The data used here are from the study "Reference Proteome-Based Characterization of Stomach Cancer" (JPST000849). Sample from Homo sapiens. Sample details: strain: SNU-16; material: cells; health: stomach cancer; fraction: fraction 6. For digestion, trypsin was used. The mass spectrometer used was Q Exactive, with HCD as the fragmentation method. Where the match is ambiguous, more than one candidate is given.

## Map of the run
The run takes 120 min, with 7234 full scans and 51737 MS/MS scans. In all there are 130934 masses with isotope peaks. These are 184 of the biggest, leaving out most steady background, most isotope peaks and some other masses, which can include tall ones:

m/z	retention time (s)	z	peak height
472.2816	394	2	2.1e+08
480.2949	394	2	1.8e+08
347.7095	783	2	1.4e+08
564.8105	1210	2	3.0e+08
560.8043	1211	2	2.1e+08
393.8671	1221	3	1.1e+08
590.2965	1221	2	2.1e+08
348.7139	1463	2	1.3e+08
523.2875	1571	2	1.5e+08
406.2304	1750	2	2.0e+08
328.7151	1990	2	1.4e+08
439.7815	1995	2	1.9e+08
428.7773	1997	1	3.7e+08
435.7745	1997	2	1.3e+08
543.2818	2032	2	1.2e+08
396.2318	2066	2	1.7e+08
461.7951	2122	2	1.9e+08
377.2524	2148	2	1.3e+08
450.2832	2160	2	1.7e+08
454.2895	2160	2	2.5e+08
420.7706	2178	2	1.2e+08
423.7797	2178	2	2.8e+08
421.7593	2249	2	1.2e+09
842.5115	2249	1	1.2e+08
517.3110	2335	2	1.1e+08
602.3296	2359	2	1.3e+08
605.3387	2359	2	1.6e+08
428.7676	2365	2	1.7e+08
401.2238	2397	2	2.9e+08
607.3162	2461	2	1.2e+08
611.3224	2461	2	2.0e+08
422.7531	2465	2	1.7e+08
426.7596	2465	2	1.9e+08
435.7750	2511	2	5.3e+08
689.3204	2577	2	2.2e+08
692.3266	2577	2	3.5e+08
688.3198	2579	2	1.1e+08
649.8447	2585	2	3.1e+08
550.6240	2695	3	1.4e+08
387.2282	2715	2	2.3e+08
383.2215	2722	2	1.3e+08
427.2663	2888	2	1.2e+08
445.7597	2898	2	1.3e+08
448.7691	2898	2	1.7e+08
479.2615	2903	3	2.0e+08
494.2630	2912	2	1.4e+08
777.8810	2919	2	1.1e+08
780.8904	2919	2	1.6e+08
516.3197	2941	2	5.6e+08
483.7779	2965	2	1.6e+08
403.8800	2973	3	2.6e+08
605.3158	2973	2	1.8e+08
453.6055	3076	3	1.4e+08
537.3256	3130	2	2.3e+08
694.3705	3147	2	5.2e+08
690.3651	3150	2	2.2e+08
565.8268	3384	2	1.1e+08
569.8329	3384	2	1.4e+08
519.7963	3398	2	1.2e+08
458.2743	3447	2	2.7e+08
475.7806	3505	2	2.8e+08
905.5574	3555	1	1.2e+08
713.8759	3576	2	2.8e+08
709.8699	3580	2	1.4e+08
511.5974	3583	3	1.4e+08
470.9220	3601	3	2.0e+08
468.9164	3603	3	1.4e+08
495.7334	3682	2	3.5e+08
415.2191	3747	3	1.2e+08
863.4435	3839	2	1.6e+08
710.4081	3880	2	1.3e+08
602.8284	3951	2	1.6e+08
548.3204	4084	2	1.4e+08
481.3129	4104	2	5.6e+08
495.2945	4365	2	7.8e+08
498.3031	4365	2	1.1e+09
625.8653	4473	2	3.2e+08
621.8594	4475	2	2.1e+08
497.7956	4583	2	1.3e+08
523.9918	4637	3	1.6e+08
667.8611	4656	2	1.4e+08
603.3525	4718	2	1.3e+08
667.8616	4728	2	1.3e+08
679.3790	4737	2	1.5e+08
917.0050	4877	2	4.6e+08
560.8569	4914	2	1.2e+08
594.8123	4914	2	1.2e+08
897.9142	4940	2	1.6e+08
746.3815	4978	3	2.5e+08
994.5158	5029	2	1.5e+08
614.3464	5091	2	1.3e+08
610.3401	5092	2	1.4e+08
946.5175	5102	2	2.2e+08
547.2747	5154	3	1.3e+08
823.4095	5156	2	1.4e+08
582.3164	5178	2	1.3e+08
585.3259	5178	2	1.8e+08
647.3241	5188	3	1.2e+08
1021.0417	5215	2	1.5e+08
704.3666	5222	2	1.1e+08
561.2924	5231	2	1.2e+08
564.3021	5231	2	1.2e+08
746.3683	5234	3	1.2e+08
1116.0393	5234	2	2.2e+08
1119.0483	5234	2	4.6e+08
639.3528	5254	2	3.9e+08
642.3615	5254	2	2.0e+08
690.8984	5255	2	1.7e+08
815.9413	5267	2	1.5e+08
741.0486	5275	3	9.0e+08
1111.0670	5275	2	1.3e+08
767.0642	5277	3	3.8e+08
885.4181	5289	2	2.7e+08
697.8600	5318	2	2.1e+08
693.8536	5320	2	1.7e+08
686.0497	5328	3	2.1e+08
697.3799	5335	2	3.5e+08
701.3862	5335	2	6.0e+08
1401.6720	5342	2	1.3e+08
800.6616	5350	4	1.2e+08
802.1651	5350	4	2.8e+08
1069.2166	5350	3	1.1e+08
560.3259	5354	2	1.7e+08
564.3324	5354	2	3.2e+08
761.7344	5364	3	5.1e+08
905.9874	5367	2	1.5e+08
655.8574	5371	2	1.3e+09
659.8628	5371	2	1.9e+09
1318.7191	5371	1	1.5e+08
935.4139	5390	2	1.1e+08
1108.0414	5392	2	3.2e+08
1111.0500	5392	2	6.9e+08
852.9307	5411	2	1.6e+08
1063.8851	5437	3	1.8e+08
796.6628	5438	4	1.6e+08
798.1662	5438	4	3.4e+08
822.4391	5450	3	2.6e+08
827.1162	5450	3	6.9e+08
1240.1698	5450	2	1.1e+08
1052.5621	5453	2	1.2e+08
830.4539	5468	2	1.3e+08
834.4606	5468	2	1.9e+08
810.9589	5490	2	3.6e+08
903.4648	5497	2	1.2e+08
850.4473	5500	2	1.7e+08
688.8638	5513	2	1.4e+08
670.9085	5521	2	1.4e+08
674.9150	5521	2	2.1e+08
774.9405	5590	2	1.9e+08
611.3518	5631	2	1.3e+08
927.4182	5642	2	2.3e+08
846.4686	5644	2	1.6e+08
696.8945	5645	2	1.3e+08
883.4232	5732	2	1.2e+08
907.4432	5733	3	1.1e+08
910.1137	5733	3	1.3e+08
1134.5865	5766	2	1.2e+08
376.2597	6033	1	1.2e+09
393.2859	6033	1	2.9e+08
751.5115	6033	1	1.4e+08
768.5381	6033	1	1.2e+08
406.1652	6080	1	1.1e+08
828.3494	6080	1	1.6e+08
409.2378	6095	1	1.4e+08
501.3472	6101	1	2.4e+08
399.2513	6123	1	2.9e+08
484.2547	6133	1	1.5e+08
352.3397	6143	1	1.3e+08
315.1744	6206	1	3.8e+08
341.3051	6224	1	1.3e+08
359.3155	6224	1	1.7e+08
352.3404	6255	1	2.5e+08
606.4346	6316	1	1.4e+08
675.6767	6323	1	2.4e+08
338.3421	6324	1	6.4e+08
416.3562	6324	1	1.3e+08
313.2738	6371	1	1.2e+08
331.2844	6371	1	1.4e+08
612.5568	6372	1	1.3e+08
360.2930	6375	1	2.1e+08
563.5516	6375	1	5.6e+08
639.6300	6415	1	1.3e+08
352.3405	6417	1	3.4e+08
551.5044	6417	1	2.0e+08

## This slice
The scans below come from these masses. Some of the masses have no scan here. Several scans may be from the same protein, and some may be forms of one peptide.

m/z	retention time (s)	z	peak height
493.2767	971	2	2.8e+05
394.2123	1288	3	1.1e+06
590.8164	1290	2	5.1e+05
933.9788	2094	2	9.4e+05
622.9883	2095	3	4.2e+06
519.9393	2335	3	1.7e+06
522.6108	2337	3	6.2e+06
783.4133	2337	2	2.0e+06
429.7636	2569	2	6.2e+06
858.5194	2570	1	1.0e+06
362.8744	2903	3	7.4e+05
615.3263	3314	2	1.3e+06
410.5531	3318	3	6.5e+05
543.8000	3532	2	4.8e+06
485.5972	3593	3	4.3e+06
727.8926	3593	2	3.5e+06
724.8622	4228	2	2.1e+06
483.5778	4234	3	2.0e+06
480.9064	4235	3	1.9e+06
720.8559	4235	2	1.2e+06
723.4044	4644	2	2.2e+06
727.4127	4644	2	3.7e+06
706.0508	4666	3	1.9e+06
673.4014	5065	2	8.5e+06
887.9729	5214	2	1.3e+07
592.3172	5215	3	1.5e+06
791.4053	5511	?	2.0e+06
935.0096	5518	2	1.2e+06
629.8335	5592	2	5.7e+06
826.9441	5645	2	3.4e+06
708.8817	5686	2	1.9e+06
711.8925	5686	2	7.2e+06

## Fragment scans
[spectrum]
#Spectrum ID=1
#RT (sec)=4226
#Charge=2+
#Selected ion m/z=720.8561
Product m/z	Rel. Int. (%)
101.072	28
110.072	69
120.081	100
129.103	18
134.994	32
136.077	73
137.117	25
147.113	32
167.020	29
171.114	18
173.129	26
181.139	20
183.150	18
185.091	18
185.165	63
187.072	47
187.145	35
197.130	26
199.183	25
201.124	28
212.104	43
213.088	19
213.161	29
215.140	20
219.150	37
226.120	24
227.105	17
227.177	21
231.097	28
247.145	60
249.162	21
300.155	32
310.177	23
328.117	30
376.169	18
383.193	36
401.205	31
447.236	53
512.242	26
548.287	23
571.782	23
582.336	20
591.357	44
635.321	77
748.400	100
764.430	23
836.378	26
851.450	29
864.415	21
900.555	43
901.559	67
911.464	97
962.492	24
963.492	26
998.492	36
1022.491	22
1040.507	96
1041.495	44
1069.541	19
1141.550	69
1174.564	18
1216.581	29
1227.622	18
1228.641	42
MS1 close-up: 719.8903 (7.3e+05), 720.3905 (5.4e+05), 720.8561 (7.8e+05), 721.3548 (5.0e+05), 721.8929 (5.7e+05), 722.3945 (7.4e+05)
What each peak is: [(748.400, "y6"), (911.464, "y7"), (1040.507, "y8"), (635.321, "y5"), (136.077, "imm. Y"), (1141.550, "y9"), (110.072, "imm. H"), (447.236, "y3"), (187.072, "b2"), (383.193, "b4-H2O"), (147.113, "y1"), (300.155, "b3"), (401.205, "b4"), (512.242, "b5-H2O"), (310.177, "y2"), (548.287, "y4"), (1022.491, "y8-H2O"), (129.103, "y1-H2O")]
Sequence: ADLTEYLSTHYK
Reliability: secure, 99%

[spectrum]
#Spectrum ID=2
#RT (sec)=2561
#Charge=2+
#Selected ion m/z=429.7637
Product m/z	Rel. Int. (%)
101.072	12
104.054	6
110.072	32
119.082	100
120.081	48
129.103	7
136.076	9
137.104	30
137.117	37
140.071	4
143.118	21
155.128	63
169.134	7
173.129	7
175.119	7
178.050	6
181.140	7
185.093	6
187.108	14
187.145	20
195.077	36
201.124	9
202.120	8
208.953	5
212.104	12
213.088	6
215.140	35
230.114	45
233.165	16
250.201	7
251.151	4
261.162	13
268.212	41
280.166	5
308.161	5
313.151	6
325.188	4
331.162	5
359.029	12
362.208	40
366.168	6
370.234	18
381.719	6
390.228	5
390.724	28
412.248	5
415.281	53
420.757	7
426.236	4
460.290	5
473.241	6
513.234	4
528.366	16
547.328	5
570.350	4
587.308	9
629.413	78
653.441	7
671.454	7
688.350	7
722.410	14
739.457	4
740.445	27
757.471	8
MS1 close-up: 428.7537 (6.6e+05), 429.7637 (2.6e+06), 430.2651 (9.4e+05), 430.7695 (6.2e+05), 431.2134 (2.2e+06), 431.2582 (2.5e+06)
What each peak is: [(629.413, "y5"), (155.128, "y1"), (415.281, "y3"), (120.081, "imm. F"), (230.114, "b2"), (268.212, "y2"), (362.208, "internal-TIF"), (137.117, "y1-H2O"), (215.140, "internal-TI"), (740.445, "y6-NH3"), (187.145, "internal-TI-CO"), (370.234, "y6-H2O^2"), (528.366, "y4"), (233.165, "internal-IF-CO"), (261.162, "internal-IF"), (101.072, "imm. Q"), (212.104, "b2-H2O"), (757.471, "y6"), (202.120, "a2"), (420.757, "precursor-H2O^2"), (250.201, "y2-H2O"), (213.088, "b2-NH3"), (313.151, "b3-H2O"), (331.162, "b3"), (739.457, "y6-H2O"), (426.236, "b4-H2O")]
Sequence: TQTIFLK[Label:13C(6)15N(2)]
Reliability: secure, 99%

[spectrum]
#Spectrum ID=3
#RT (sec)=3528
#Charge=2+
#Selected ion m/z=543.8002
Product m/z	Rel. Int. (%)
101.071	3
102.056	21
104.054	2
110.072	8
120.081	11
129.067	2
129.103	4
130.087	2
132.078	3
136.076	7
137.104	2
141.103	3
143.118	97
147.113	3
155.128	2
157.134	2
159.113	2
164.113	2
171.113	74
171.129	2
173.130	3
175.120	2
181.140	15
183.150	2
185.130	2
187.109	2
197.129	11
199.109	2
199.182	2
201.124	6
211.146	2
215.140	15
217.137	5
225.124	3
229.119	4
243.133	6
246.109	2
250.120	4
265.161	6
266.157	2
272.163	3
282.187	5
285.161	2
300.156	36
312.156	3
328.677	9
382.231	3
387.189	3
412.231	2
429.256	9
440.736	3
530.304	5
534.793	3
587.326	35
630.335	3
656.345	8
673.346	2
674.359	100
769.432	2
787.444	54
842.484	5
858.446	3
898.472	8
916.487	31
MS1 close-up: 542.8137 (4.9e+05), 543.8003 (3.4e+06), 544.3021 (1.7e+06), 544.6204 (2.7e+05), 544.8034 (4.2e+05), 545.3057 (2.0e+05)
What each peak is: [(674.359, "y6"), (143.118, "a2"), (171.113, "b2"), (787.444, "y7"), (300.156, "b3"), (587.326, "y5"), (916.487, "y8"), (102.056, "imm. E"), (215.140, "internal-LE-CO"), (181.140, "y1"), (120.081, "imm. F"), (429.256, "y3"), (328.677, "y6-H2O^2"), (898.472, "y8-H2O"), (656.345, "y6-H2O"), (201.124, "internal-IS"), (265.161, "y2-NH3"), (243.133, "internal-LE"), (282.187, "y2"), (530.304, "y4"), (173.130, "internal-IS-CO"), (225.124, "internal-LE-H2O"), (272.163, "a3"), (387.189, "internal-EISG"), (534.793, "precursor-H2O^2"), (412.231, "y3-NH3"), (285.161, "y5-H2O^2"), (164.113, "y1-NH3"), (769.432, "y7-H2O"), (246.109, "internal-SGT")]
Sequence: GLEISGTFTR[Label:13C(6)]
Reliability: secure, 99%

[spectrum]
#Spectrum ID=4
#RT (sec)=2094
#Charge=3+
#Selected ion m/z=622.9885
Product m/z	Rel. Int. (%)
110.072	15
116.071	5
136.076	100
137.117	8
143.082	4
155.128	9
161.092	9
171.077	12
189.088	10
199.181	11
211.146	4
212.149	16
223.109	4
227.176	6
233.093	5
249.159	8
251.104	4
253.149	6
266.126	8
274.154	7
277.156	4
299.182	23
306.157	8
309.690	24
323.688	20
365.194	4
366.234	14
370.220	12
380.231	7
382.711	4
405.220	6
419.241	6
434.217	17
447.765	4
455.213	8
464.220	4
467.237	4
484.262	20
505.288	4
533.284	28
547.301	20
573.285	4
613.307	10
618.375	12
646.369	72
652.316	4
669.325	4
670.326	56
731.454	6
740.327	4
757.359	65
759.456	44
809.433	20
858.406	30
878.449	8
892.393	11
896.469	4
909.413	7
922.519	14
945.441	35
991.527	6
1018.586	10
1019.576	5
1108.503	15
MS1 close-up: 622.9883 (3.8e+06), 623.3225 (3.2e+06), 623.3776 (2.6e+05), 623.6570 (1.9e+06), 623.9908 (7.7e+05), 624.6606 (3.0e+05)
What each peak is: [(136.076, "imm. Y"), (646.369, "b6"), (757.359, "y8"), (670.326, "y7"), (759.456, "b7"), (945.441, "y10"), (858.406, "y9"), (533.284, "internal-PAHQV"), (299.182, "y3"), (547.301, "b5"), (323.688, "b6^2"), (484.262, "y5"), (434.217, "internal-PAHQ"), (212.149, "y2"), (1108.503, "y11"), (110.072, "imm. H"), (922.519, "b8"), (171.077, "internal-ST-H2O"), (618.375, "a6"), (370.220, "y4"), (613.307, "y6"), (189.088, "internal-ST"), (161.092, "internal-ST-CO"), (155.128, "y1"), (137.117, "y1-H2O"), (306.157, "internal-PAH"), (249.159, "internal-LY-CO"), (266.126, "internal-HQ"), (274.154, "b5^2"), (380.231, "b7^2"), (419.241, "b4"), (731.454, "a7"), (233.093, "internal-YS-H2O"), (467.237, "y5-NH3"), (277.156, "internal-LY"), (464.220, "y10-H2O^2"), (365.194, "internal-HQV"), (223.109, "internal-YS-CO"), (211.146, "b2"), (740.327, "y8-NH3"), (251.104, "internal-YS"), (652.316, "y7-H2O")]
Sequence: IPAHQVLYSTSGENASGK[Label:13C(6)15N(2)]
Reliability: secure, 99%

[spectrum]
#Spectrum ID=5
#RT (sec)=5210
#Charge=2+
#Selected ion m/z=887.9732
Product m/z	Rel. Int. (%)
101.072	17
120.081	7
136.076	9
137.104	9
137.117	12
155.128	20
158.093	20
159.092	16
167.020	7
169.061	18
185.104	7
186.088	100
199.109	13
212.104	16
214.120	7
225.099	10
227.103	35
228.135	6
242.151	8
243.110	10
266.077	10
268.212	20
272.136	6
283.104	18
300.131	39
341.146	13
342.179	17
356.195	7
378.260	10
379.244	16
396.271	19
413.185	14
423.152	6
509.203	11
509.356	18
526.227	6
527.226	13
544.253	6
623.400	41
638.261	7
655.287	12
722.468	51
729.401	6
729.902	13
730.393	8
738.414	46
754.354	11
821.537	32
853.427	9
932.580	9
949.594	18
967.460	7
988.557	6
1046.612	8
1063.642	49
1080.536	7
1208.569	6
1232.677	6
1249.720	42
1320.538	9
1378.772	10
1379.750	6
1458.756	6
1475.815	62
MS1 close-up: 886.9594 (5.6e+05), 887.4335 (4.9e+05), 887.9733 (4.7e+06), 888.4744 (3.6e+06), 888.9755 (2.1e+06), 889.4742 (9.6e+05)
What each peak is: [(186.088, "b2"), (1475.815, "y12"), (722.468, "y6"), (1063.642, "y9"), (738.414, "y12^2"), (1249.720, "y10"), (623.400, "y5"), (300.131, "b3"), (227.103, "internal-PE"), (821.537, "y7"), (155.128, "y1"), (158.093, "a2"), (268.212, "y2"), (396.271, "y3"), (283.104, "b3-NH3"), (169.061, "b2-NH3"), (949.594, "y8"), (509.356, "y4"), (101.072, "imm. Q"), (342.179, "internal-NQV"), (379.244, "y3-NH3"), (212.104, "internal-NP"), (159.092, "imm. W"), (413.185, "internal-PEW"), (341.146, "internal-NPE"), (729.902, "y12-NH3^2"), (199.109, "internal-PE-CO"), (527.226, "internal-NPEW"), (137.117, "y1-H2O"), (655.287, "internal-PEWNQ"), (754.354, "internal-PEWNQV"), (509.203, "b5-NH3"), (378.260, "y3-H2O"), (1378.772, "y11"), (243.110, "internal-NQ"), (1046.612, "y9-NH3"), (242.151, "internal-LQ"), (214.120, "internal-VN"), (356.195, "internal-NLQ"), (228.135, "internal-QV"), (729.401, "y12-H2O^2"), (272.136, "a3"), (526.227, "b5")]
Sequence: NANPEWNQVVNLQIK[Label:13C(6)15N(2)]
Reliability: secure, 99%

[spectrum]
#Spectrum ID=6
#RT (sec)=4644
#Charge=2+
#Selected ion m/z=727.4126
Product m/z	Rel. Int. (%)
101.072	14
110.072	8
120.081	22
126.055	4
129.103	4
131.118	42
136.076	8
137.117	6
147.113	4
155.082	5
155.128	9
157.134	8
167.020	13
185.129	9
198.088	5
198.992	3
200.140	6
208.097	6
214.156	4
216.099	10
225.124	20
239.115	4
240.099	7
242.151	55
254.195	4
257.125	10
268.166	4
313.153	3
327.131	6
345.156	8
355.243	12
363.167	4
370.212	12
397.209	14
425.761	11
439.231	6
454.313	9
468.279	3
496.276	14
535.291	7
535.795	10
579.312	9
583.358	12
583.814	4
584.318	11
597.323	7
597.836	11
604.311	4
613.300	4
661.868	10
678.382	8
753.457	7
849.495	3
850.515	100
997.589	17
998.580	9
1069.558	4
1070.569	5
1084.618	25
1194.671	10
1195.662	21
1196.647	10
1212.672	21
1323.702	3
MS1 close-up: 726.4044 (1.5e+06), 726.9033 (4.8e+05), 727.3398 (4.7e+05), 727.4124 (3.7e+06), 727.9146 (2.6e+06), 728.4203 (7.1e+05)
What each peak is: [(850.515, "y8"), (242.151, "b2"), (1084.618, "y10"), (120.081, "imm. F"), (1195.662, "y11-NH3"), (1212.672, "y11"), (225.124, "b2-NH3"), (997.589, "y9"), (397.209, "internal-PGIE"), (101.072, "imm. Q"), (496.276, "internal-PGIEV"), (370.212, "b3"), (355.243, "y3"), (583.358, "y5"), (425.761, "y8^2"), (597.836, "y11-H2O^2"), (1194.671, "y11-H2O"), (216.099, "internal-QS"), (661.868, "y12-H2O^2"), (257.125, "internal-QQ"), (454.313, "y4"), (155.128, "y1"), (345.156, "internal-QSF-H2O"), (597.323, "internal-PGIEVT"), (753.457, "y7"), (439.231, "b4-H2O"), (137.117, "y1-H2O"), (155.082, "internal-PG"), (198.088, "internal-QS-H2O"), (214.156, "a2"), (268.166, "internal-PGI"), (254.195, "y2"), (604.311, "b5"), (363.167, "internal-QSF"), (1323.702, "y12-NH3")]
Sequence: LQQSFPGIEVTVK[Label:13C(6)15N(2)]
Reliability: secure, 99%

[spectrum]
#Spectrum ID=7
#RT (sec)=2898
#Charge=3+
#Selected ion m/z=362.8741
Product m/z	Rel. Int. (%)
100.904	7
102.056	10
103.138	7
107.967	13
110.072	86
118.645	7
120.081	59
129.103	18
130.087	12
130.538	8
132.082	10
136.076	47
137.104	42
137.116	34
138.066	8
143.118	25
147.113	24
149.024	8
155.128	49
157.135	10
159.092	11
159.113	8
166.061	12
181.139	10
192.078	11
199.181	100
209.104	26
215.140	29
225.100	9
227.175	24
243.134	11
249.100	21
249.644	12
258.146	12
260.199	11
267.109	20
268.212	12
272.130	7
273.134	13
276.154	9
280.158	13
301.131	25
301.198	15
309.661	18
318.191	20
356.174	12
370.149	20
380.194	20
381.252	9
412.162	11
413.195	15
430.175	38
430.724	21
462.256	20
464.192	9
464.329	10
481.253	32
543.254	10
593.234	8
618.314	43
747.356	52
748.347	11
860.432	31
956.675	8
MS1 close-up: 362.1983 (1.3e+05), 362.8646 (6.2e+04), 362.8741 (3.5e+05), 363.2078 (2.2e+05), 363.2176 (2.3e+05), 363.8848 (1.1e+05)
What each peak is: [(199.181, "a2"), (110.072, "imm. H"), (747.356, "y5"), (155.128, "y1"), (136.076, "imm. Y"), (618.314, "y4"), (430.175, "internal-EHY"), (137.116, "y1-H2O"), (481.253, "y3"), (227.175, "b2"), (430.724, "y6^2"), (318.191, "y2"), (380.194, "internal-LEH"), (309.661, "y4^2"), (412.162, "internal-EHY-H2O"), (543.254, "internal-LEHY"), (102.056, "imm. E"), (464.192, "internal-HYY"), (593.234, "internal-EHYY")]
Sequence: ILLEHYYK[Label:13C(6)15N(2)]
Reliability: secure, 99%

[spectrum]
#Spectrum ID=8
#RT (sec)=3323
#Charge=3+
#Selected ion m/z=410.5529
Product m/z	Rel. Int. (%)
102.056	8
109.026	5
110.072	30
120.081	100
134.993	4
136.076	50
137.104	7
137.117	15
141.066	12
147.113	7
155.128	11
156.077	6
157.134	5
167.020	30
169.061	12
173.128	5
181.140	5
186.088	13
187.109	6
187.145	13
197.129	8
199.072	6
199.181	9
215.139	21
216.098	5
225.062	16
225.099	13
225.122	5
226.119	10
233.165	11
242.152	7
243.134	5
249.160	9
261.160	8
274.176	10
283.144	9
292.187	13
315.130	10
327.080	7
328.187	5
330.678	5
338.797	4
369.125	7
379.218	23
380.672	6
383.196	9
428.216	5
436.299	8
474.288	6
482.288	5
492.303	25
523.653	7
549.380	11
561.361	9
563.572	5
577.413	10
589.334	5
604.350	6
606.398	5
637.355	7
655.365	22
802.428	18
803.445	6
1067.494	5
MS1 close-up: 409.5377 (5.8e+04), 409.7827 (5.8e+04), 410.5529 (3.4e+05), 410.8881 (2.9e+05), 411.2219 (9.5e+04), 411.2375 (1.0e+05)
What each peak is: [(120.081, "imm. F"), (136.076, "imm. Y"), (110.072, "imm. H"), (492.303, "y4"), (379.218, "y3"), (655.365, "y5"), (215.139, "internal-EL-CO"), (802.428, "y6"), (137.117, "y1-H2O"), (225.099, "internal-SH"), (186.088, "b2"), (292.187, "y2"), (169.061, "b2-NH3"), (233.165, "internal-LF-CO"), (155.128, "y1"), (274.176, "y2-H2O"), (315.130, "b3"), (261.160, "internal-LF"), (102.056, "imm. E"), (637.355, "y5-H2O"), (474.288, "y4-H2O"), (428.216, "b4"), (225.122, "internal-EL-H2O"), (328.187, "y5^2"), (243.134, "internal-EL")]
Sequence: ANELFYLSHK[Label:13C(6)15N(2)]
Reliability: secure, 99%

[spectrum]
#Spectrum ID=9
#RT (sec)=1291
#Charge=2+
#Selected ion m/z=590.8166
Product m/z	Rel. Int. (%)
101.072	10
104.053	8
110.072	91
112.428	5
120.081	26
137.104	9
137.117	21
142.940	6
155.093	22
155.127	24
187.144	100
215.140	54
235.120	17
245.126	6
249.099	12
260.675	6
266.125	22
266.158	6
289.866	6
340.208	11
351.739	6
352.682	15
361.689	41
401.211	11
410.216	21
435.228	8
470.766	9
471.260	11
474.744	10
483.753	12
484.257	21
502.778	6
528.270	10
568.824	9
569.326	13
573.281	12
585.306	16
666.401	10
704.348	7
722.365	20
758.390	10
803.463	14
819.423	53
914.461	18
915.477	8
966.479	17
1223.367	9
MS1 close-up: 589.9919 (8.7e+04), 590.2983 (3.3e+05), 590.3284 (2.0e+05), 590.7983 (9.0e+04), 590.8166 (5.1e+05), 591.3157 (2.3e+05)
What each peak is: [(187.144, "a2"), (110.072, "imm. H"), (215.140, "b2"), (819.423, "y8"), (361.689, "y7^2"), (120.081, "imm. F"), (155.127, "y1"), (137.117, "y1-H2O"), (484.257, "y5"), (410.216, "y8^2"), (722.365, "y7"), (966.479, "y9"), (235.120, "internal-PH"), (585.306, "y6"), (352.682, "y7-H2O^2"), (483.753, "y9^2"), (401.211, "y8-H2O^2"), (474.744, "y9-H2O^2"), (704.348, "y7-H2O")]
Sequence: TIFPHTAGSNK[Label:13C(6)15N(2)]
Reliability: secure, 99%

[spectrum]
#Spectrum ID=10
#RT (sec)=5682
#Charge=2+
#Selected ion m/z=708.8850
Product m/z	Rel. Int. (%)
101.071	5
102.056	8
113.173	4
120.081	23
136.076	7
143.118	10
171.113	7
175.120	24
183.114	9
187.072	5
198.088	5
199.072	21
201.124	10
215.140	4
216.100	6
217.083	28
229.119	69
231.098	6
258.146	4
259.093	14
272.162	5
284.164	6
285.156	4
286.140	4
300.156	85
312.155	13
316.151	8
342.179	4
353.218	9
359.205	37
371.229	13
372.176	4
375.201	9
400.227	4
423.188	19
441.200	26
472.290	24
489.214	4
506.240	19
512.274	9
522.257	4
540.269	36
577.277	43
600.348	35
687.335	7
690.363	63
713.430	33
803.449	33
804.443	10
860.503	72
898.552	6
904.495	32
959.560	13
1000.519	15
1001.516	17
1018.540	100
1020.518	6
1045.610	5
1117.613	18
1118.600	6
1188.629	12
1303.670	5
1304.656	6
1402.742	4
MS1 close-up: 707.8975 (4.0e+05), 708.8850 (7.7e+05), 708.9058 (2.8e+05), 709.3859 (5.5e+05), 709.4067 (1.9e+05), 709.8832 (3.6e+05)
What each peak is: [(1018.540, "y9"), (300.156, "b3"), (229.119, "b2"), (690.363, "y6"), (577.277, "y5"), (803.449, "y7"), (904.495, "y8"), (175.120, "y1"), (506.240, "y4"), (1117.613, "y10"), (1001.516, "y9-NH3"), (1000.519, "y9-H2O"), (201.124, "a2"), (143.118, "internal-AV-CO"), (375.201, "y3"), (102.056, "imm. E"), (171.113, "internal-AV"), (216.100, "internal-NT"), (187.072, "internal-DA"), (272.162, "a3"), (1303.670, "y12"), (198.088, "internal-NT-H2O"), (285.156, "internal-AVN"), (489.214, "y4-NH3"), (215.140, "internal-TL"), (286.140, "internal-DAV")]
Sequence: LDAVNTLLAMAER
Reliability: secure, 99%

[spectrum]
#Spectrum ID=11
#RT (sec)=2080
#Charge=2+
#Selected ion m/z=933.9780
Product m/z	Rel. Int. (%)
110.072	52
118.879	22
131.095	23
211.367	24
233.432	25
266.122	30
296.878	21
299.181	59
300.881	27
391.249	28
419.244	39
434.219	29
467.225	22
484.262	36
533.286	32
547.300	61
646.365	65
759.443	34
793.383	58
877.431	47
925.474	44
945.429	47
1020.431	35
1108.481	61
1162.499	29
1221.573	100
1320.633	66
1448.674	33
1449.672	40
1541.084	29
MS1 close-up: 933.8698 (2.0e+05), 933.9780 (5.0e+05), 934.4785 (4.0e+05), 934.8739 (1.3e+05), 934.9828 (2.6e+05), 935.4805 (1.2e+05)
The same neutral mass as scan 4, in a different charge state and at about the same time. Shared peaks include that scan's b4, b5, b6, b7, y3, y5, y10 and y11.
What each peak is: [(1221.573, "y12"), (1320.633, "y13"), (646.365, "b6"), (1108.481, "y11"), (547.300, "b5"), (299.181, "y3"), (793.383, "y15^2"), (110.072, "imm. H"), (877.431, "y17^2"), (945.429, "y10"), (925.474, "precursor-NH3^2"), (1449.672, "y14 M+1"), (419.244, "b4"), (484.262, "y5"), (759.443, "b7"), (1448.674, "y14"), (266.122, "internal-HQ"), (467.225, "y5-NH3")]
Sequence: IPAHQVLYSTSGENASGK[Label:13C(6)15N(2)]
Reliability: secure, 99%

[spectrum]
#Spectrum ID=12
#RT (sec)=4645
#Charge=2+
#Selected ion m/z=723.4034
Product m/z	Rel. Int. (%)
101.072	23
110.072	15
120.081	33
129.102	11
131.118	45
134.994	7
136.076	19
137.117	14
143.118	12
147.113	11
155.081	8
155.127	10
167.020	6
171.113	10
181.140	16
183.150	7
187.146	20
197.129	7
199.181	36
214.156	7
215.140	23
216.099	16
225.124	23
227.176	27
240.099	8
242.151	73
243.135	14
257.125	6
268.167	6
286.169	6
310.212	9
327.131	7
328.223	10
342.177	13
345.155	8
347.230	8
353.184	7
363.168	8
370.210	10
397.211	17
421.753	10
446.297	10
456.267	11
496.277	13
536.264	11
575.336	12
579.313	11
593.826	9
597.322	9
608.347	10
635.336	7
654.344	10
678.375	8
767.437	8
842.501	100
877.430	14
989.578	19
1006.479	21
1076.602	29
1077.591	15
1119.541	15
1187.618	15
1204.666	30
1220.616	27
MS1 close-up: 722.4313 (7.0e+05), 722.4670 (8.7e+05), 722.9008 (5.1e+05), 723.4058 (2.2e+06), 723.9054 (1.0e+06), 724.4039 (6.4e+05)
Against scan 6, this peptide measures about 8.02 Da lighter. The peaks in common include that scan's b2 and b3. Moved by the same mass: scan 6's y1 to 147.113, y3 to 347.230, y4 to 446.297, y5 to 575.336, y8 to 842.501.
What each peak is: [(842.501, "y8"), (242.151, "b2"), (120.081, "imm. F"), (1204.666, "y11"), (1076.602, "y10"), (225.124, "b2-NH3"), (101.072, "imm. Q"), (989.578, "y9"), (397.211, "internal-PGIE"), (496.277, "internal-PGIEV"), (575.336, "y5"), (129.102, "y1-H2O"), (147.113, "y1"), (421.753, "y8^2"), (446.297, "y4"), (370.210, "b3"), (597.322, "internal-PGIEVT"), (593.826, "y11-H2O^2"), (345.155, "internal-QSF-H2O"), (363.168, "internal-QSF"), (347.230, "y3"), (353.184, "b3-NH3"), (214.156, "a2"), (268.167, "internal-PGI")]
Sequence: LQQSFPGIEVTVK
Reliability: secure, 99%

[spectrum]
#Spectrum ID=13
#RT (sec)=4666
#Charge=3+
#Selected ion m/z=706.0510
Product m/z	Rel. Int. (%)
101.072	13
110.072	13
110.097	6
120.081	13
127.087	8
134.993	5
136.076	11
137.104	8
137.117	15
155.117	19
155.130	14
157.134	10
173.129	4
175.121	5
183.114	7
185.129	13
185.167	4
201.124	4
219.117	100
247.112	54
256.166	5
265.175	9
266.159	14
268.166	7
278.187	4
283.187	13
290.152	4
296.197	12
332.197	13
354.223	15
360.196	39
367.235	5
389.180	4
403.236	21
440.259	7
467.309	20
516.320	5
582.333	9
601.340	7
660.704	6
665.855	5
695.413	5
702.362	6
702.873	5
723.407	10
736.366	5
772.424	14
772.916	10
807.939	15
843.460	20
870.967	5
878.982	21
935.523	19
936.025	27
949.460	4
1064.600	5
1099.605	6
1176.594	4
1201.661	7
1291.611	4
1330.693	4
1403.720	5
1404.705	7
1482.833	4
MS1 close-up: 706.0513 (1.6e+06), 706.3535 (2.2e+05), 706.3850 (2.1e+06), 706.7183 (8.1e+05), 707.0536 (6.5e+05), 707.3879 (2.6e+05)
What each peak is: [(219.117, "a2"), (247.112, "b2"), (360.196, "b3"), (936.025, "y18^2 M+1"), (878.982, "y17^2"), (843.460, "y16^2"), (467.309, "y4"), (935.523, "y18^2"), (137.117, "y1-H2O"), (354.223, "y3"), (807.939, "y15^2"), (772.424, "y14^2"), (266.159, "y2-NH3"), (155.130, "y1"), (332.197, "a3"), (110.072, "imm. H"), (101.072, "imm. Q"), (283.187, "y2"), (185.129, "internal-LA"), (296.197, "b3-CH4SO"), (157.134, "internal-LA-CO"), (265.175, "y2-H2O"), (582.333, "y5"), (601.340, "y10^2"), (1404.705, "b14-NH3"), (183.114, "b2-CH4SO"), (1201.661, "y10"), (702.362, "b14-H2O^2"), (1403.720, "b14-H2O"), (256.166, "internal-LAA"), (695.413, "y6"), (665.855, "y11^2"), (367.235, "b4-CH4SO"), (1064.600, "y9"), (1291.611, "b13-NH3")]
Sequence: M[Oxidation]VLAAAGGVEHQQLLDLAQK[Label:13C(6)15N(2)]
Reliability: secure, 99%

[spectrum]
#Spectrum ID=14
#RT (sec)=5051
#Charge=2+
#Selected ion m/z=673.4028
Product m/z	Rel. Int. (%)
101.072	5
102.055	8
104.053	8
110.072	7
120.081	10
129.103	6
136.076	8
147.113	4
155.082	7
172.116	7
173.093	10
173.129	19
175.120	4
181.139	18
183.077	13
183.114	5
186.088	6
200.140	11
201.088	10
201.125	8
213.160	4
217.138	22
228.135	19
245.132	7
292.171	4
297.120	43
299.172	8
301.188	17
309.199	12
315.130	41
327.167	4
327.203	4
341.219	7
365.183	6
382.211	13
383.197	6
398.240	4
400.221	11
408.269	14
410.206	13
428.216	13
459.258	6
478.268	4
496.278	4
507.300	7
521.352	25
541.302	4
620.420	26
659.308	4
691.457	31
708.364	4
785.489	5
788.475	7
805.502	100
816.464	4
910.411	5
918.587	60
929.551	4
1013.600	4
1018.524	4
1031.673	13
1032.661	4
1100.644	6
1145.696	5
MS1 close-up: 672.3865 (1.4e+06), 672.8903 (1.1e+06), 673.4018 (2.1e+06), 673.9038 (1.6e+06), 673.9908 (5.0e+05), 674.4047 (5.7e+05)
What each peak is: [(805.502, "y7"), (918.587, "y8"), (297.120, "b3-H2O"), (315.130, "b3"), (691.457, "y6"), (620.420, "y5"), (521.352, "y4"), (228.135, "internal-NL"), (181.139, "y1"), (408.269, "y3"), (410.206, "b4-H2O"), (183.077, "b2-H2O"), (1031.673, "y9"), (428.216, "b4"), (309.199, "y2"), (200.140, "internal-NL-CO"), (400.221, "a4"), (173.093, "a2"), (201.088, "b2"), (299.172, "internal-ANL"), (102.055, "a1"), (341.219, "internal-NLL"), (788.475, "y7-NH3"), (186.088, "internal-AN"), (101.072, "imm. Q"), (708.364, "b7-H2O"), (398.240, "internal-LNAV"), (292.171, "y2-NH3"), (541.302, "b5"), (213.160, "internal-VI")]
Sequence: EANLLNAVIVQR[Label:13C(6)]
Reliability: secure, 99%

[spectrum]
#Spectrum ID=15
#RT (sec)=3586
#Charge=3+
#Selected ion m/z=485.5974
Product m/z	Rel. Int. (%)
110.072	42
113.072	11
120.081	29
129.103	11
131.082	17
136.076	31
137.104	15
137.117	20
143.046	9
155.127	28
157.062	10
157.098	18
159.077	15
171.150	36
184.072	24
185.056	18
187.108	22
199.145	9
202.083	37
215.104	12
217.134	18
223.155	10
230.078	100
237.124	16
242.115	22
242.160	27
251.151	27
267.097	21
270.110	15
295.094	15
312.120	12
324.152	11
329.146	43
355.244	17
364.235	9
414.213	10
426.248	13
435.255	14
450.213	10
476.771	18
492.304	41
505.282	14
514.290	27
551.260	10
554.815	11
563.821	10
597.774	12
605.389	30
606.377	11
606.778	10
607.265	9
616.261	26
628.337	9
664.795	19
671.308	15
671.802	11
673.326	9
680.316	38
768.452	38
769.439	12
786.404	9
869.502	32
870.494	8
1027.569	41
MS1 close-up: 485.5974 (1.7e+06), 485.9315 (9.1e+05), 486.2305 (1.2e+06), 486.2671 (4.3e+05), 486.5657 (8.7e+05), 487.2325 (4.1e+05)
What each peak is: [(230.078, "b2"), (329.146, "b3"), (110.072, "imm. H"), (1027.569, "y9"), (492.304, "y4"), (768.452, "y6"), (202.083, "a2"), (171.150, "internal-VV-CO"), (869.502, "y7"), (136.076, "imm. Y"), (605.389, "y5"), (155.127, "y1"), (251.151, "internal-LH"), (514.290, "y9^2"), (242.160, "y2"), (187.108, "internal-DV-CO"), (137.117, "y1-H2O"), (157.098, "internal-VG"), (476.771, "y8-H2O^2"), (355.244, "y3"), (131.082, "internal-GT-CO"), (159.077, "internal-GT"), (435.255, "y7^2"), (505.282, "y9-H2O^2"), (426.248, "y7-H2O^2"), (312.120, "b3-NH3"), (215.104, "internal-DV"), (129.103, "internal-VG-CO"), (113.072, "y2-NH3^2"), (554.815, "y10-H2O^2"), (414.213, "internal-YLH"), (563.821, "y10^2"), (223.155, "internal-LH-CO"), (364.235, "internal-LHL"), (199.145, "internal-VV")]
Sequence: NDVVGTTYLHLSK[Label:13C(6)15N(2)]
Reliability: secure, 99%

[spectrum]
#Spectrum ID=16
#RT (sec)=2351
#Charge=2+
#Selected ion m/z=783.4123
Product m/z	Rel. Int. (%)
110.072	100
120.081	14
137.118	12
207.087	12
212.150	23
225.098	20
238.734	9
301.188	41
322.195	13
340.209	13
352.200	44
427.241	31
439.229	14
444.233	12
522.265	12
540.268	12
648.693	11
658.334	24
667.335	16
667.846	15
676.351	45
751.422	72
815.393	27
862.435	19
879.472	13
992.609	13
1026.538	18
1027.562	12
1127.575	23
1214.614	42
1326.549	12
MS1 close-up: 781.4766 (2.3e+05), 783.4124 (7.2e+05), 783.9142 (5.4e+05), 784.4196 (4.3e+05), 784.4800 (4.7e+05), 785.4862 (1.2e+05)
What each peak is: [(110.072, "imm. H"), (751.422, "y7"), (676.351, "y12^2"), (352.200, "b3"), (1214.614, "y11"), (427.241, "y4"), (815.393, "b7"), (212.150, "y2"), (1127.575, "y10"), (225.098, "internal-HS"), (862.435, "y8-NH3"), (1026.538, "y9"), (667.335, "y12-H2O^2"), (120.081, "imm. F"), (439.229, "b4"), (340.209, "y3"), (879.472, "y8"), (322.195, "y3-H2O"), (137.118, "y1-H2O"), (522.265, "b5-H2O"), (540.268, "b5"), (207.087, "internal-HS-H2O")]
Sequence: TLHSTFQPNISQGK[Label:13C(6)15N(2)]
Reliability: secure, 99%

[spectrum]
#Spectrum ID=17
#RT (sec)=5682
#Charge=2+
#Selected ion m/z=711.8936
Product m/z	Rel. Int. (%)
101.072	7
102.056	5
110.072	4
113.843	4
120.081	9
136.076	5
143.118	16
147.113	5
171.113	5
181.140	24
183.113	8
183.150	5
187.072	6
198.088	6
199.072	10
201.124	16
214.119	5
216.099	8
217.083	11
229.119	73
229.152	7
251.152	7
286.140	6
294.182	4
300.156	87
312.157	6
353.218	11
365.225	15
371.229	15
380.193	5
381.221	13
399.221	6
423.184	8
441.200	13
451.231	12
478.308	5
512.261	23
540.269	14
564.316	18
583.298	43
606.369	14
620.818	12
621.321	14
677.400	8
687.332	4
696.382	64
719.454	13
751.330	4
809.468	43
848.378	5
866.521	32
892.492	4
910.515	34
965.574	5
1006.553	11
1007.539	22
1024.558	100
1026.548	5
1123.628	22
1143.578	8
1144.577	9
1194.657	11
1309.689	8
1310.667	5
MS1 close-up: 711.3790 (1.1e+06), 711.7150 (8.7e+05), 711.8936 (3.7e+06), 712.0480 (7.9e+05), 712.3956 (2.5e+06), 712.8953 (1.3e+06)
Relative to scan 10, the neutral mass is about 6.02 Da heavier. The peaks in common include that scan's b2 and b3. Shifted by that mass: that scan's y1 to 181.140, y3 to 381.221, y4 to 512.261, y5 to 583.298, y6 to 696.382.
What each peak is: [(1024.558, "y9"), (300.156, "b3"), (229.119, "b2"), (696.382, "y6"), (583.298, "y5"), (809.468, "y7"), (910.515, "y8"), (181.140, "y1"), (512.261, "y4"), (1123.628, "y10"), (1007.539, "y9-NH3"), (201.124, "a2"), (143.118, "internal-AV-CO"), (371.229, "a4"), (381.221, "y3"), (1006.553, "y9-H2O"), (1194.657, "y11"), (1309.689, "y12"), (216.099, "internal-NT"), (286.140, "internal-DAV"), (198.088, "internal-NT-H2O"), (187.072, "internal-DA"), (399.221, "b4"), (102.056, "imm. E"), (171.113, "internal-AV"), (214.119, "internal-VN")]
Sequence: LDAVNTLLAMAER[Label:13C(6)]
Reliability: secure, 99%

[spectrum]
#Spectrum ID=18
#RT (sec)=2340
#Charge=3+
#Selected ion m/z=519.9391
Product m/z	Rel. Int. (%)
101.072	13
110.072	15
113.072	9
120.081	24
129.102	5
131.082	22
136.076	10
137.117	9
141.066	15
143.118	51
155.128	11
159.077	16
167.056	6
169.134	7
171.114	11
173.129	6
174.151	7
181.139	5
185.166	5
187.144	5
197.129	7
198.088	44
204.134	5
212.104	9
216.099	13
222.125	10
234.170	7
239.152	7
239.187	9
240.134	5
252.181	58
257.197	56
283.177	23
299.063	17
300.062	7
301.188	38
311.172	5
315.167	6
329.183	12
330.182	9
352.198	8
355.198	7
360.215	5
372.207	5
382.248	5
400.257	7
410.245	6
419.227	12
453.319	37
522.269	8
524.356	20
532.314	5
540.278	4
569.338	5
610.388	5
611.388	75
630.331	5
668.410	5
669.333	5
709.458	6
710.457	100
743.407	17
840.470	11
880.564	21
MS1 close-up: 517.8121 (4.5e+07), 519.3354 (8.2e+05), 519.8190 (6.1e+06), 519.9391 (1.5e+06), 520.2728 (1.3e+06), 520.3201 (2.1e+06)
Against scan 16, the neutral mass is about 8.01 Da lighter. Shared peaks include scan 16's b3 and b5. Shifted by that mass: scan 16's y2 to 204.134, y4 to 419.227, y7 to 743.407.
What each peak is: [(120.081, "imm. F"), (743.407, "y7"), (110.072, "imm. H"), (101.072, "imm. Q"), (419.227, "y4"), (352.198, "b3"), (522.269, "b5-H2O"), (197.129, "b2-H2O"), (315.167, "y3-NH3"), (129.102, "y1-H2O"), (187.144, "a2"), (204.134, "y2"), (669.333, "b6-H2O"), (372.207, "y7^2"), (532.314, "y5"), (540.278, "b5")]
Sequence: TLHSTFQPNISQGK
Reliability: probable, 90%

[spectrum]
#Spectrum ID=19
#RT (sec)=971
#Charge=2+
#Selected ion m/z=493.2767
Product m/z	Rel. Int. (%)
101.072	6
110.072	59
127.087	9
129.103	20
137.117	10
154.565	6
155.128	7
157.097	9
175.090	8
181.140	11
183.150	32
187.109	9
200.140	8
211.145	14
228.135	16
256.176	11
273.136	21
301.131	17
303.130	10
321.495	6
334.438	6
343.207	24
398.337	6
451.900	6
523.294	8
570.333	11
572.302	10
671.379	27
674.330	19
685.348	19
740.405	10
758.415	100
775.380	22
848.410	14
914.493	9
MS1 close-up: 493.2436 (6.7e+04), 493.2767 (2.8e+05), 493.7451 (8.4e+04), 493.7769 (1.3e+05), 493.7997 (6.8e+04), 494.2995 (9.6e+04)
What each peak is: [(758.415, "y7"), (671.379, "y6"), (343.207, "y3"), (228.135, "b3"), (570.333, "y5"), (256.176, "y2"), (303.130, "internal-STN"), (137.117, "y1-H2O"), (740.405, "y7-H2O"), (914.493, "y9"), (200.140, "a3"), (155.128, "y1"), (101.072, "a2")]
Sequence: AGVSTNISTK[Label:13C(6)15N(2)]
Reliability: secure, 99%

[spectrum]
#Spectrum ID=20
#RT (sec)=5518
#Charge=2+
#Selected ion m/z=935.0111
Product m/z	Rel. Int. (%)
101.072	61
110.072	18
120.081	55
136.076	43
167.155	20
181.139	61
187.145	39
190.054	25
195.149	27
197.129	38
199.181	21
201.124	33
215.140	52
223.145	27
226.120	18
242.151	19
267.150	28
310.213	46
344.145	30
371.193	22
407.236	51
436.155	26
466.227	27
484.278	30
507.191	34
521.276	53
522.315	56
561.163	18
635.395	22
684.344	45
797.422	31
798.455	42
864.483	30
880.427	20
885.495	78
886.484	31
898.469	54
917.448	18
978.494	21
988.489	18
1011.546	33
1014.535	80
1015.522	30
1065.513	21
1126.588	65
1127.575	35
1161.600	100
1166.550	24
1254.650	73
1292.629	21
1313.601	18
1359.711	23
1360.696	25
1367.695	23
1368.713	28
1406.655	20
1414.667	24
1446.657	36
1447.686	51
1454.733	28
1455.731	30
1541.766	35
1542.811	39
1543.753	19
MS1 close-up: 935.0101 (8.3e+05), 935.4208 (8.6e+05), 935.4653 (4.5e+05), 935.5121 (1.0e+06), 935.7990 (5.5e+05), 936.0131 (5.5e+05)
What each peak is: [(1254.650, "y10"), (1126.588, "y9"), (101.072, "imm. Q"), (181.139, "y1"), (898.469, "y7"), (521.276, "y4"), (215.140, "b2"), (407.236, "y3"), (310.213, "b3-H2O"), (684.344, "y5"), (136.076, "imm. Y"), (1542.811, "b14-NH3"), (187.145, "a2"), (197.129, "b2-H2O"), (1541.766, "y13"), (1011.546, "y8"), (797.422, "y6"), (1455.731, "y12 M+1"), (484.278, "b5-H2O"), (1454.733, "y12")]
Sequence: ITISSLQDLTLYNPER[Label:13C(6)]
Reliability: secure, 99%

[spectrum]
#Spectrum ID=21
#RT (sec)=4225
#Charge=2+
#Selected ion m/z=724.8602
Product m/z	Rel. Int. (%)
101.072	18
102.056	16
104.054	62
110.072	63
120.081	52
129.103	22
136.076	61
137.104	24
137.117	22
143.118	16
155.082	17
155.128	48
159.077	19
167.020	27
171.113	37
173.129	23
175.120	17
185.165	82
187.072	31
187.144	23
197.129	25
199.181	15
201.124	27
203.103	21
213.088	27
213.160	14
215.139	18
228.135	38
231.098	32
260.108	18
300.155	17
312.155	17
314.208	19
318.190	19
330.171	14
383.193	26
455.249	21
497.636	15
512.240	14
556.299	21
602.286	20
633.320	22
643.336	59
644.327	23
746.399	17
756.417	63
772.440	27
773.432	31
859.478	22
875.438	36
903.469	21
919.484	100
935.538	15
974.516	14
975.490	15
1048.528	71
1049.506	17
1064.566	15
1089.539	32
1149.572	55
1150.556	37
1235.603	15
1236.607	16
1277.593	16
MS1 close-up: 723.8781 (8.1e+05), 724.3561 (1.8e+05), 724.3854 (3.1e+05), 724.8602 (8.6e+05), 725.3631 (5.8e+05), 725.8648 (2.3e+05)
Relative to scan 1, the neutral mass is about 8.01 Da heavier. Recurring here: scan 1's b2 and b3. Shifted by that mass: scan 1's y2 to 318.190, y3 to 455.249, y4 to 556.299, y5 to 643.336, y6 to 756.417.
What each peak is: [(919.484, "y7"), (1048.528, "y8"), (110.072, "imm. H"), (756.417, "y6"), (136.076, "imm. Y"), (643.336, "y5"), (1149.572, "y9"), (155.128, "y1"), (187.072, "b2"), (383.193, "b4-H2O"), (137.117, "y1-H2O"), (455.249, "y3"), (556.299, "y4"), (159.077, "a2"), (318.190, "y2"), (300.155, "b3"), (102.056, "imm. E"), (512.240, "b5-H2O")]
Sequence: ADLTEYLSTHYK[Label:13C(6)15N(2)]
Reliability: secure, 99%

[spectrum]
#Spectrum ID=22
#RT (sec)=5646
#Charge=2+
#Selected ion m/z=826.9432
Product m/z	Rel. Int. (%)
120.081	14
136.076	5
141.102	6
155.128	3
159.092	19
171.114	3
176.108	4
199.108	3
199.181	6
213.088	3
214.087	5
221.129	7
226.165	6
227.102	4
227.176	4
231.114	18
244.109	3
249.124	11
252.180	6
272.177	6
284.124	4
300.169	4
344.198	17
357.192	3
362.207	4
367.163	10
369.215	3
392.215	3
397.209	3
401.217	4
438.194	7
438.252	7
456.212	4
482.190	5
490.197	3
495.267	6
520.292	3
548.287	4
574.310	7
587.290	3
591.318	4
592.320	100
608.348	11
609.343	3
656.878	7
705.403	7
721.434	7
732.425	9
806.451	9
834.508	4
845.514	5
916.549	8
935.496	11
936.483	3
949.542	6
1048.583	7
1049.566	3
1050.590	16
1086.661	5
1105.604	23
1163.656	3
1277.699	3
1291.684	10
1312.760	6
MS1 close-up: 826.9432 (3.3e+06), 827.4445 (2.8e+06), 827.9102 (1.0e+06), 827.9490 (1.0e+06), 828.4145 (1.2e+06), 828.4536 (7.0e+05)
What each peak is: [(592.320, "y6"), (1105.604, "y11"), (159.092, "imm. W"), (231.114, "b2-H2O"), (344.198, "b3-H2O"), (120.081, "imm. F"), (935.496, "y9"), (249.124, "b2"), (367.163, "internal-PGPD"), (1291.684, "y12"), (806.451, "y8"), (705.403, "y7"), (574.310, "y6-H2O"), (221.129, "a2"), (1048.583, "y10"), (226.165, "y2"), (495.267, "y5"), (401.217, "internal-TLW"), (362.207, "b3"), (548.287, "b4"), (284.124, "internal-PDA"), (357.192, "internal-LWG"), (244.109, "internal-WG"), (155.128, "y1"), (369.215, "internal-TIPG"), (213.088, "internal-PD"), (520.292, "a4"), (171.114, "internal-GL")]
Sequence: FTLWGLETIPGPDAK[Label:13C(6)15N(2)]
Reliability: secure, 99%

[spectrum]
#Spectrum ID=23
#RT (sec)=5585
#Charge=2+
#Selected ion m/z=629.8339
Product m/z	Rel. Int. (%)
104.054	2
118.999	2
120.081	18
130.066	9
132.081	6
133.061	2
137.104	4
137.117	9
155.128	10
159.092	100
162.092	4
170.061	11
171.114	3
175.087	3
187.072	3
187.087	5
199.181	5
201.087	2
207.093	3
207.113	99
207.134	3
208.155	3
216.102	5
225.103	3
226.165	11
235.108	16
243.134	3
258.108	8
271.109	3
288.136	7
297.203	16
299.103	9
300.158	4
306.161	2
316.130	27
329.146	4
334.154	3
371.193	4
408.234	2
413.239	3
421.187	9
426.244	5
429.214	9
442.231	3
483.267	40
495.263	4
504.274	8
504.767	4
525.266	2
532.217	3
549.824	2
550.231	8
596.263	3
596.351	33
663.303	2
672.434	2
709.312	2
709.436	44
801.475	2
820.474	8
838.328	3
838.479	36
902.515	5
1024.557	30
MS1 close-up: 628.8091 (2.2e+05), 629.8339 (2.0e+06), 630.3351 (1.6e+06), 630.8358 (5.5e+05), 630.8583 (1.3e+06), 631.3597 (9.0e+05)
What each peak is: [(159.092, "imm. W"), (207.113, "a2"), (709.436, "y7"), (483.267, "y5"), (838.479, "y8"), (596.351, "y6"), (1024.557, "y9"), (316.130, "internal-WE"), (120.081, "imm. F"), (235.108, "b2"), (297.203, "y3"), (226.165, "y2"), (155.128, "y1"), (137.117, "y1-H2O"), (421.187, "b3"), (429.214, "internal-WEL"), (258.108, "internal-GEA"), (820.474, "y8-H2O"), (550.231, "b4"), (504.274, "y9-NH3^2"), (288.136, "internal-WE-CO"), (426.244, "y4"), (329.146, "internal-GEAA"), (371.193, "internal-IGEA"), (300.158, "internal-IGE"), (334.154, "internal-FW"), (243.134, "internal-EL"), (171.114, "internal-IG"), (413.239, "internal-ELIG"), (532.217, "b4-H2O"), (208.155, "y2-H2O"), (187.072, "internal-GE"), (201.087, "internal-EA"), (306.161, "internal-FW-CO"), (408.234, "y4-H2O")]
Sequence: SFWELIGEAAK[Label:13C(6)15N(2)]
Reliability: secure, 99%

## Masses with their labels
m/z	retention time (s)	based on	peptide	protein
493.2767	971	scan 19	AGVSTNISTK[Label:13C(6)15N(2)]	NUP98
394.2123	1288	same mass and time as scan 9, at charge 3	TIFPHTAGSNK[Label:13C(6)15N(2)]	BAIAP2L1
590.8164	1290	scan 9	TIFPHTAGSNK[Label:13C(6)15N(2)]	BAIAP2L1
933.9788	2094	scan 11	IPAHQVLYSTSGENASGK[Label:13C(6)15N(2)]	MYOF
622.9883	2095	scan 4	IPAHQVLYSTSGENASGK[Label:13C(6)15N(2)]	MYOF
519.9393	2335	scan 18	TLHSTFQPNISQGK	MYOF
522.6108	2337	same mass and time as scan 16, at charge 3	TLHSTFQPNISQGK[Label:13C(6)15N(2)]	MYOF
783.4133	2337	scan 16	TLHSTFQPNISQGK[Label:13C(6)15N(2)]	MYOF
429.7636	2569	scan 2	TQTIFLK[Label:13C(6)15N(2)]	MYOF
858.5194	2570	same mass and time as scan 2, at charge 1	TQTIFLK[Label:13C(6)15N(2)]	MYOF
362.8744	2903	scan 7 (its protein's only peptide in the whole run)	ILLEHYYK[Label:13C(6)15N(2)]	INTS4 (rests on one peptide)
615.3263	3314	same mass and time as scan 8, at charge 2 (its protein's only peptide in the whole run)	ANELFYLSHK[Label:13C(6)15N(2)]	CDC16 (rests on one peptide)
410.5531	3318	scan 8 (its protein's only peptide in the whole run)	ANELFYLSHK[Label:13C(6)15N(2)]	CDC16 (rests on one peptide)
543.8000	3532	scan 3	GLEISGTFTR[Label:13C(6)]	AP1B1
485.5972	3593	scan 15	NDVVGTTYLHLSK[Label:13C(6)15N(2)]	MYOF
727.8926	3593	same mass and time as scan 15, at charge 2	NDVVGTTYLHLSK[Label:13C(6)15N(2)]	MYOF
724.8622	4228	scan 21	ADLTEYLSTHYK[Label:13C(6)15N(2)]	UQCRC1
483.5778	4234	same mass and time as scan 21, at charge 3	ADLTEYLSTHYK[Label:13C(6)15N(2)]	UQCRC1
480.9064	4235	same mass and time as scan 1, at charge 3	ADLTEYLSTHYK	UQCRC1
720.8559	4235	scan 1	ADLTEYLSTHYK	UQCRC1
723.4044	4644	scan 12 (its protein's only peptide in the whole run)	LQQSFPGIEVTVK	RNASEH2A (rests on one peptide)
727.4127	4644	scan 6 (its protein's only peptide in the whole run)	LQQSFPGIEVTVK[Label:13C(6)15N(2)]	RNASEH2A (rests on one peptide)
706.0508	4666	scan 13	M[Oxidation]VLAAAGGVEHQQLLDLAQK[Label:13C(6)15N(2)]	UQCRC1
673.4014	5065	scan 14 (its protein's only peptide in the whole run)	EANLLNAVIVQR[Label:13C(6)]	NSFL1C (rests on one peptide)
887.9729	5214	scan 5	NANPEWNQVVNLQIK[Label:13C(6)15N(2)]	MYOF
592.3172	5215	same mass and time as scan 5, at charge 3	NANPEWNQVVNLQIK[Label:13C(6)15N(2)]	MYOF
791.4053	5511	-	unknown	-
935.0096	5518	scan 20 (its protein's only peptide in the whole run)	ITISSLQDLTLYNPER[Label:13C(6)]	IGF2BP1 (rests on one peptide)
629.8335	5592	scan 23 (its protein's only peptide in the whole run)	SFWELIGEAAK[Label:13C(6)15N(2)]	S100A14 (rests on one peptide)
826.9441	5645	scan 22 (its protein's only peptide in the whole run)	FTLWGLETIPGPDAK[Label:13C(6)15N(2)]	RNASEH2C (rests on one peptide)
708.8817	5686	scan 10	LDAVNTLLAMAER	MYOF
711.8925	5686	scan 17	LDAVNTLLAMAER[Label:13C(6)]	MYOF

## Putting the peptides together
- Scans 1, 13 and 21: 2 peptides of Cytochrome b-c1 complex subunit 1, mitochondrial (UQCRC1, P31930). These scans cover residues 214-225 and 229-248 of its 480 residues.
- Scans 2, 4, 5, 10, 11, 15, 16, 17 and 18: 6 peptides of Myoferlin (MYOF, Q9NZM1). These scans cover residues 416-430, 451-463, 654-666, 791-808, 813-819 and 1746-1759 of its 2061 residues.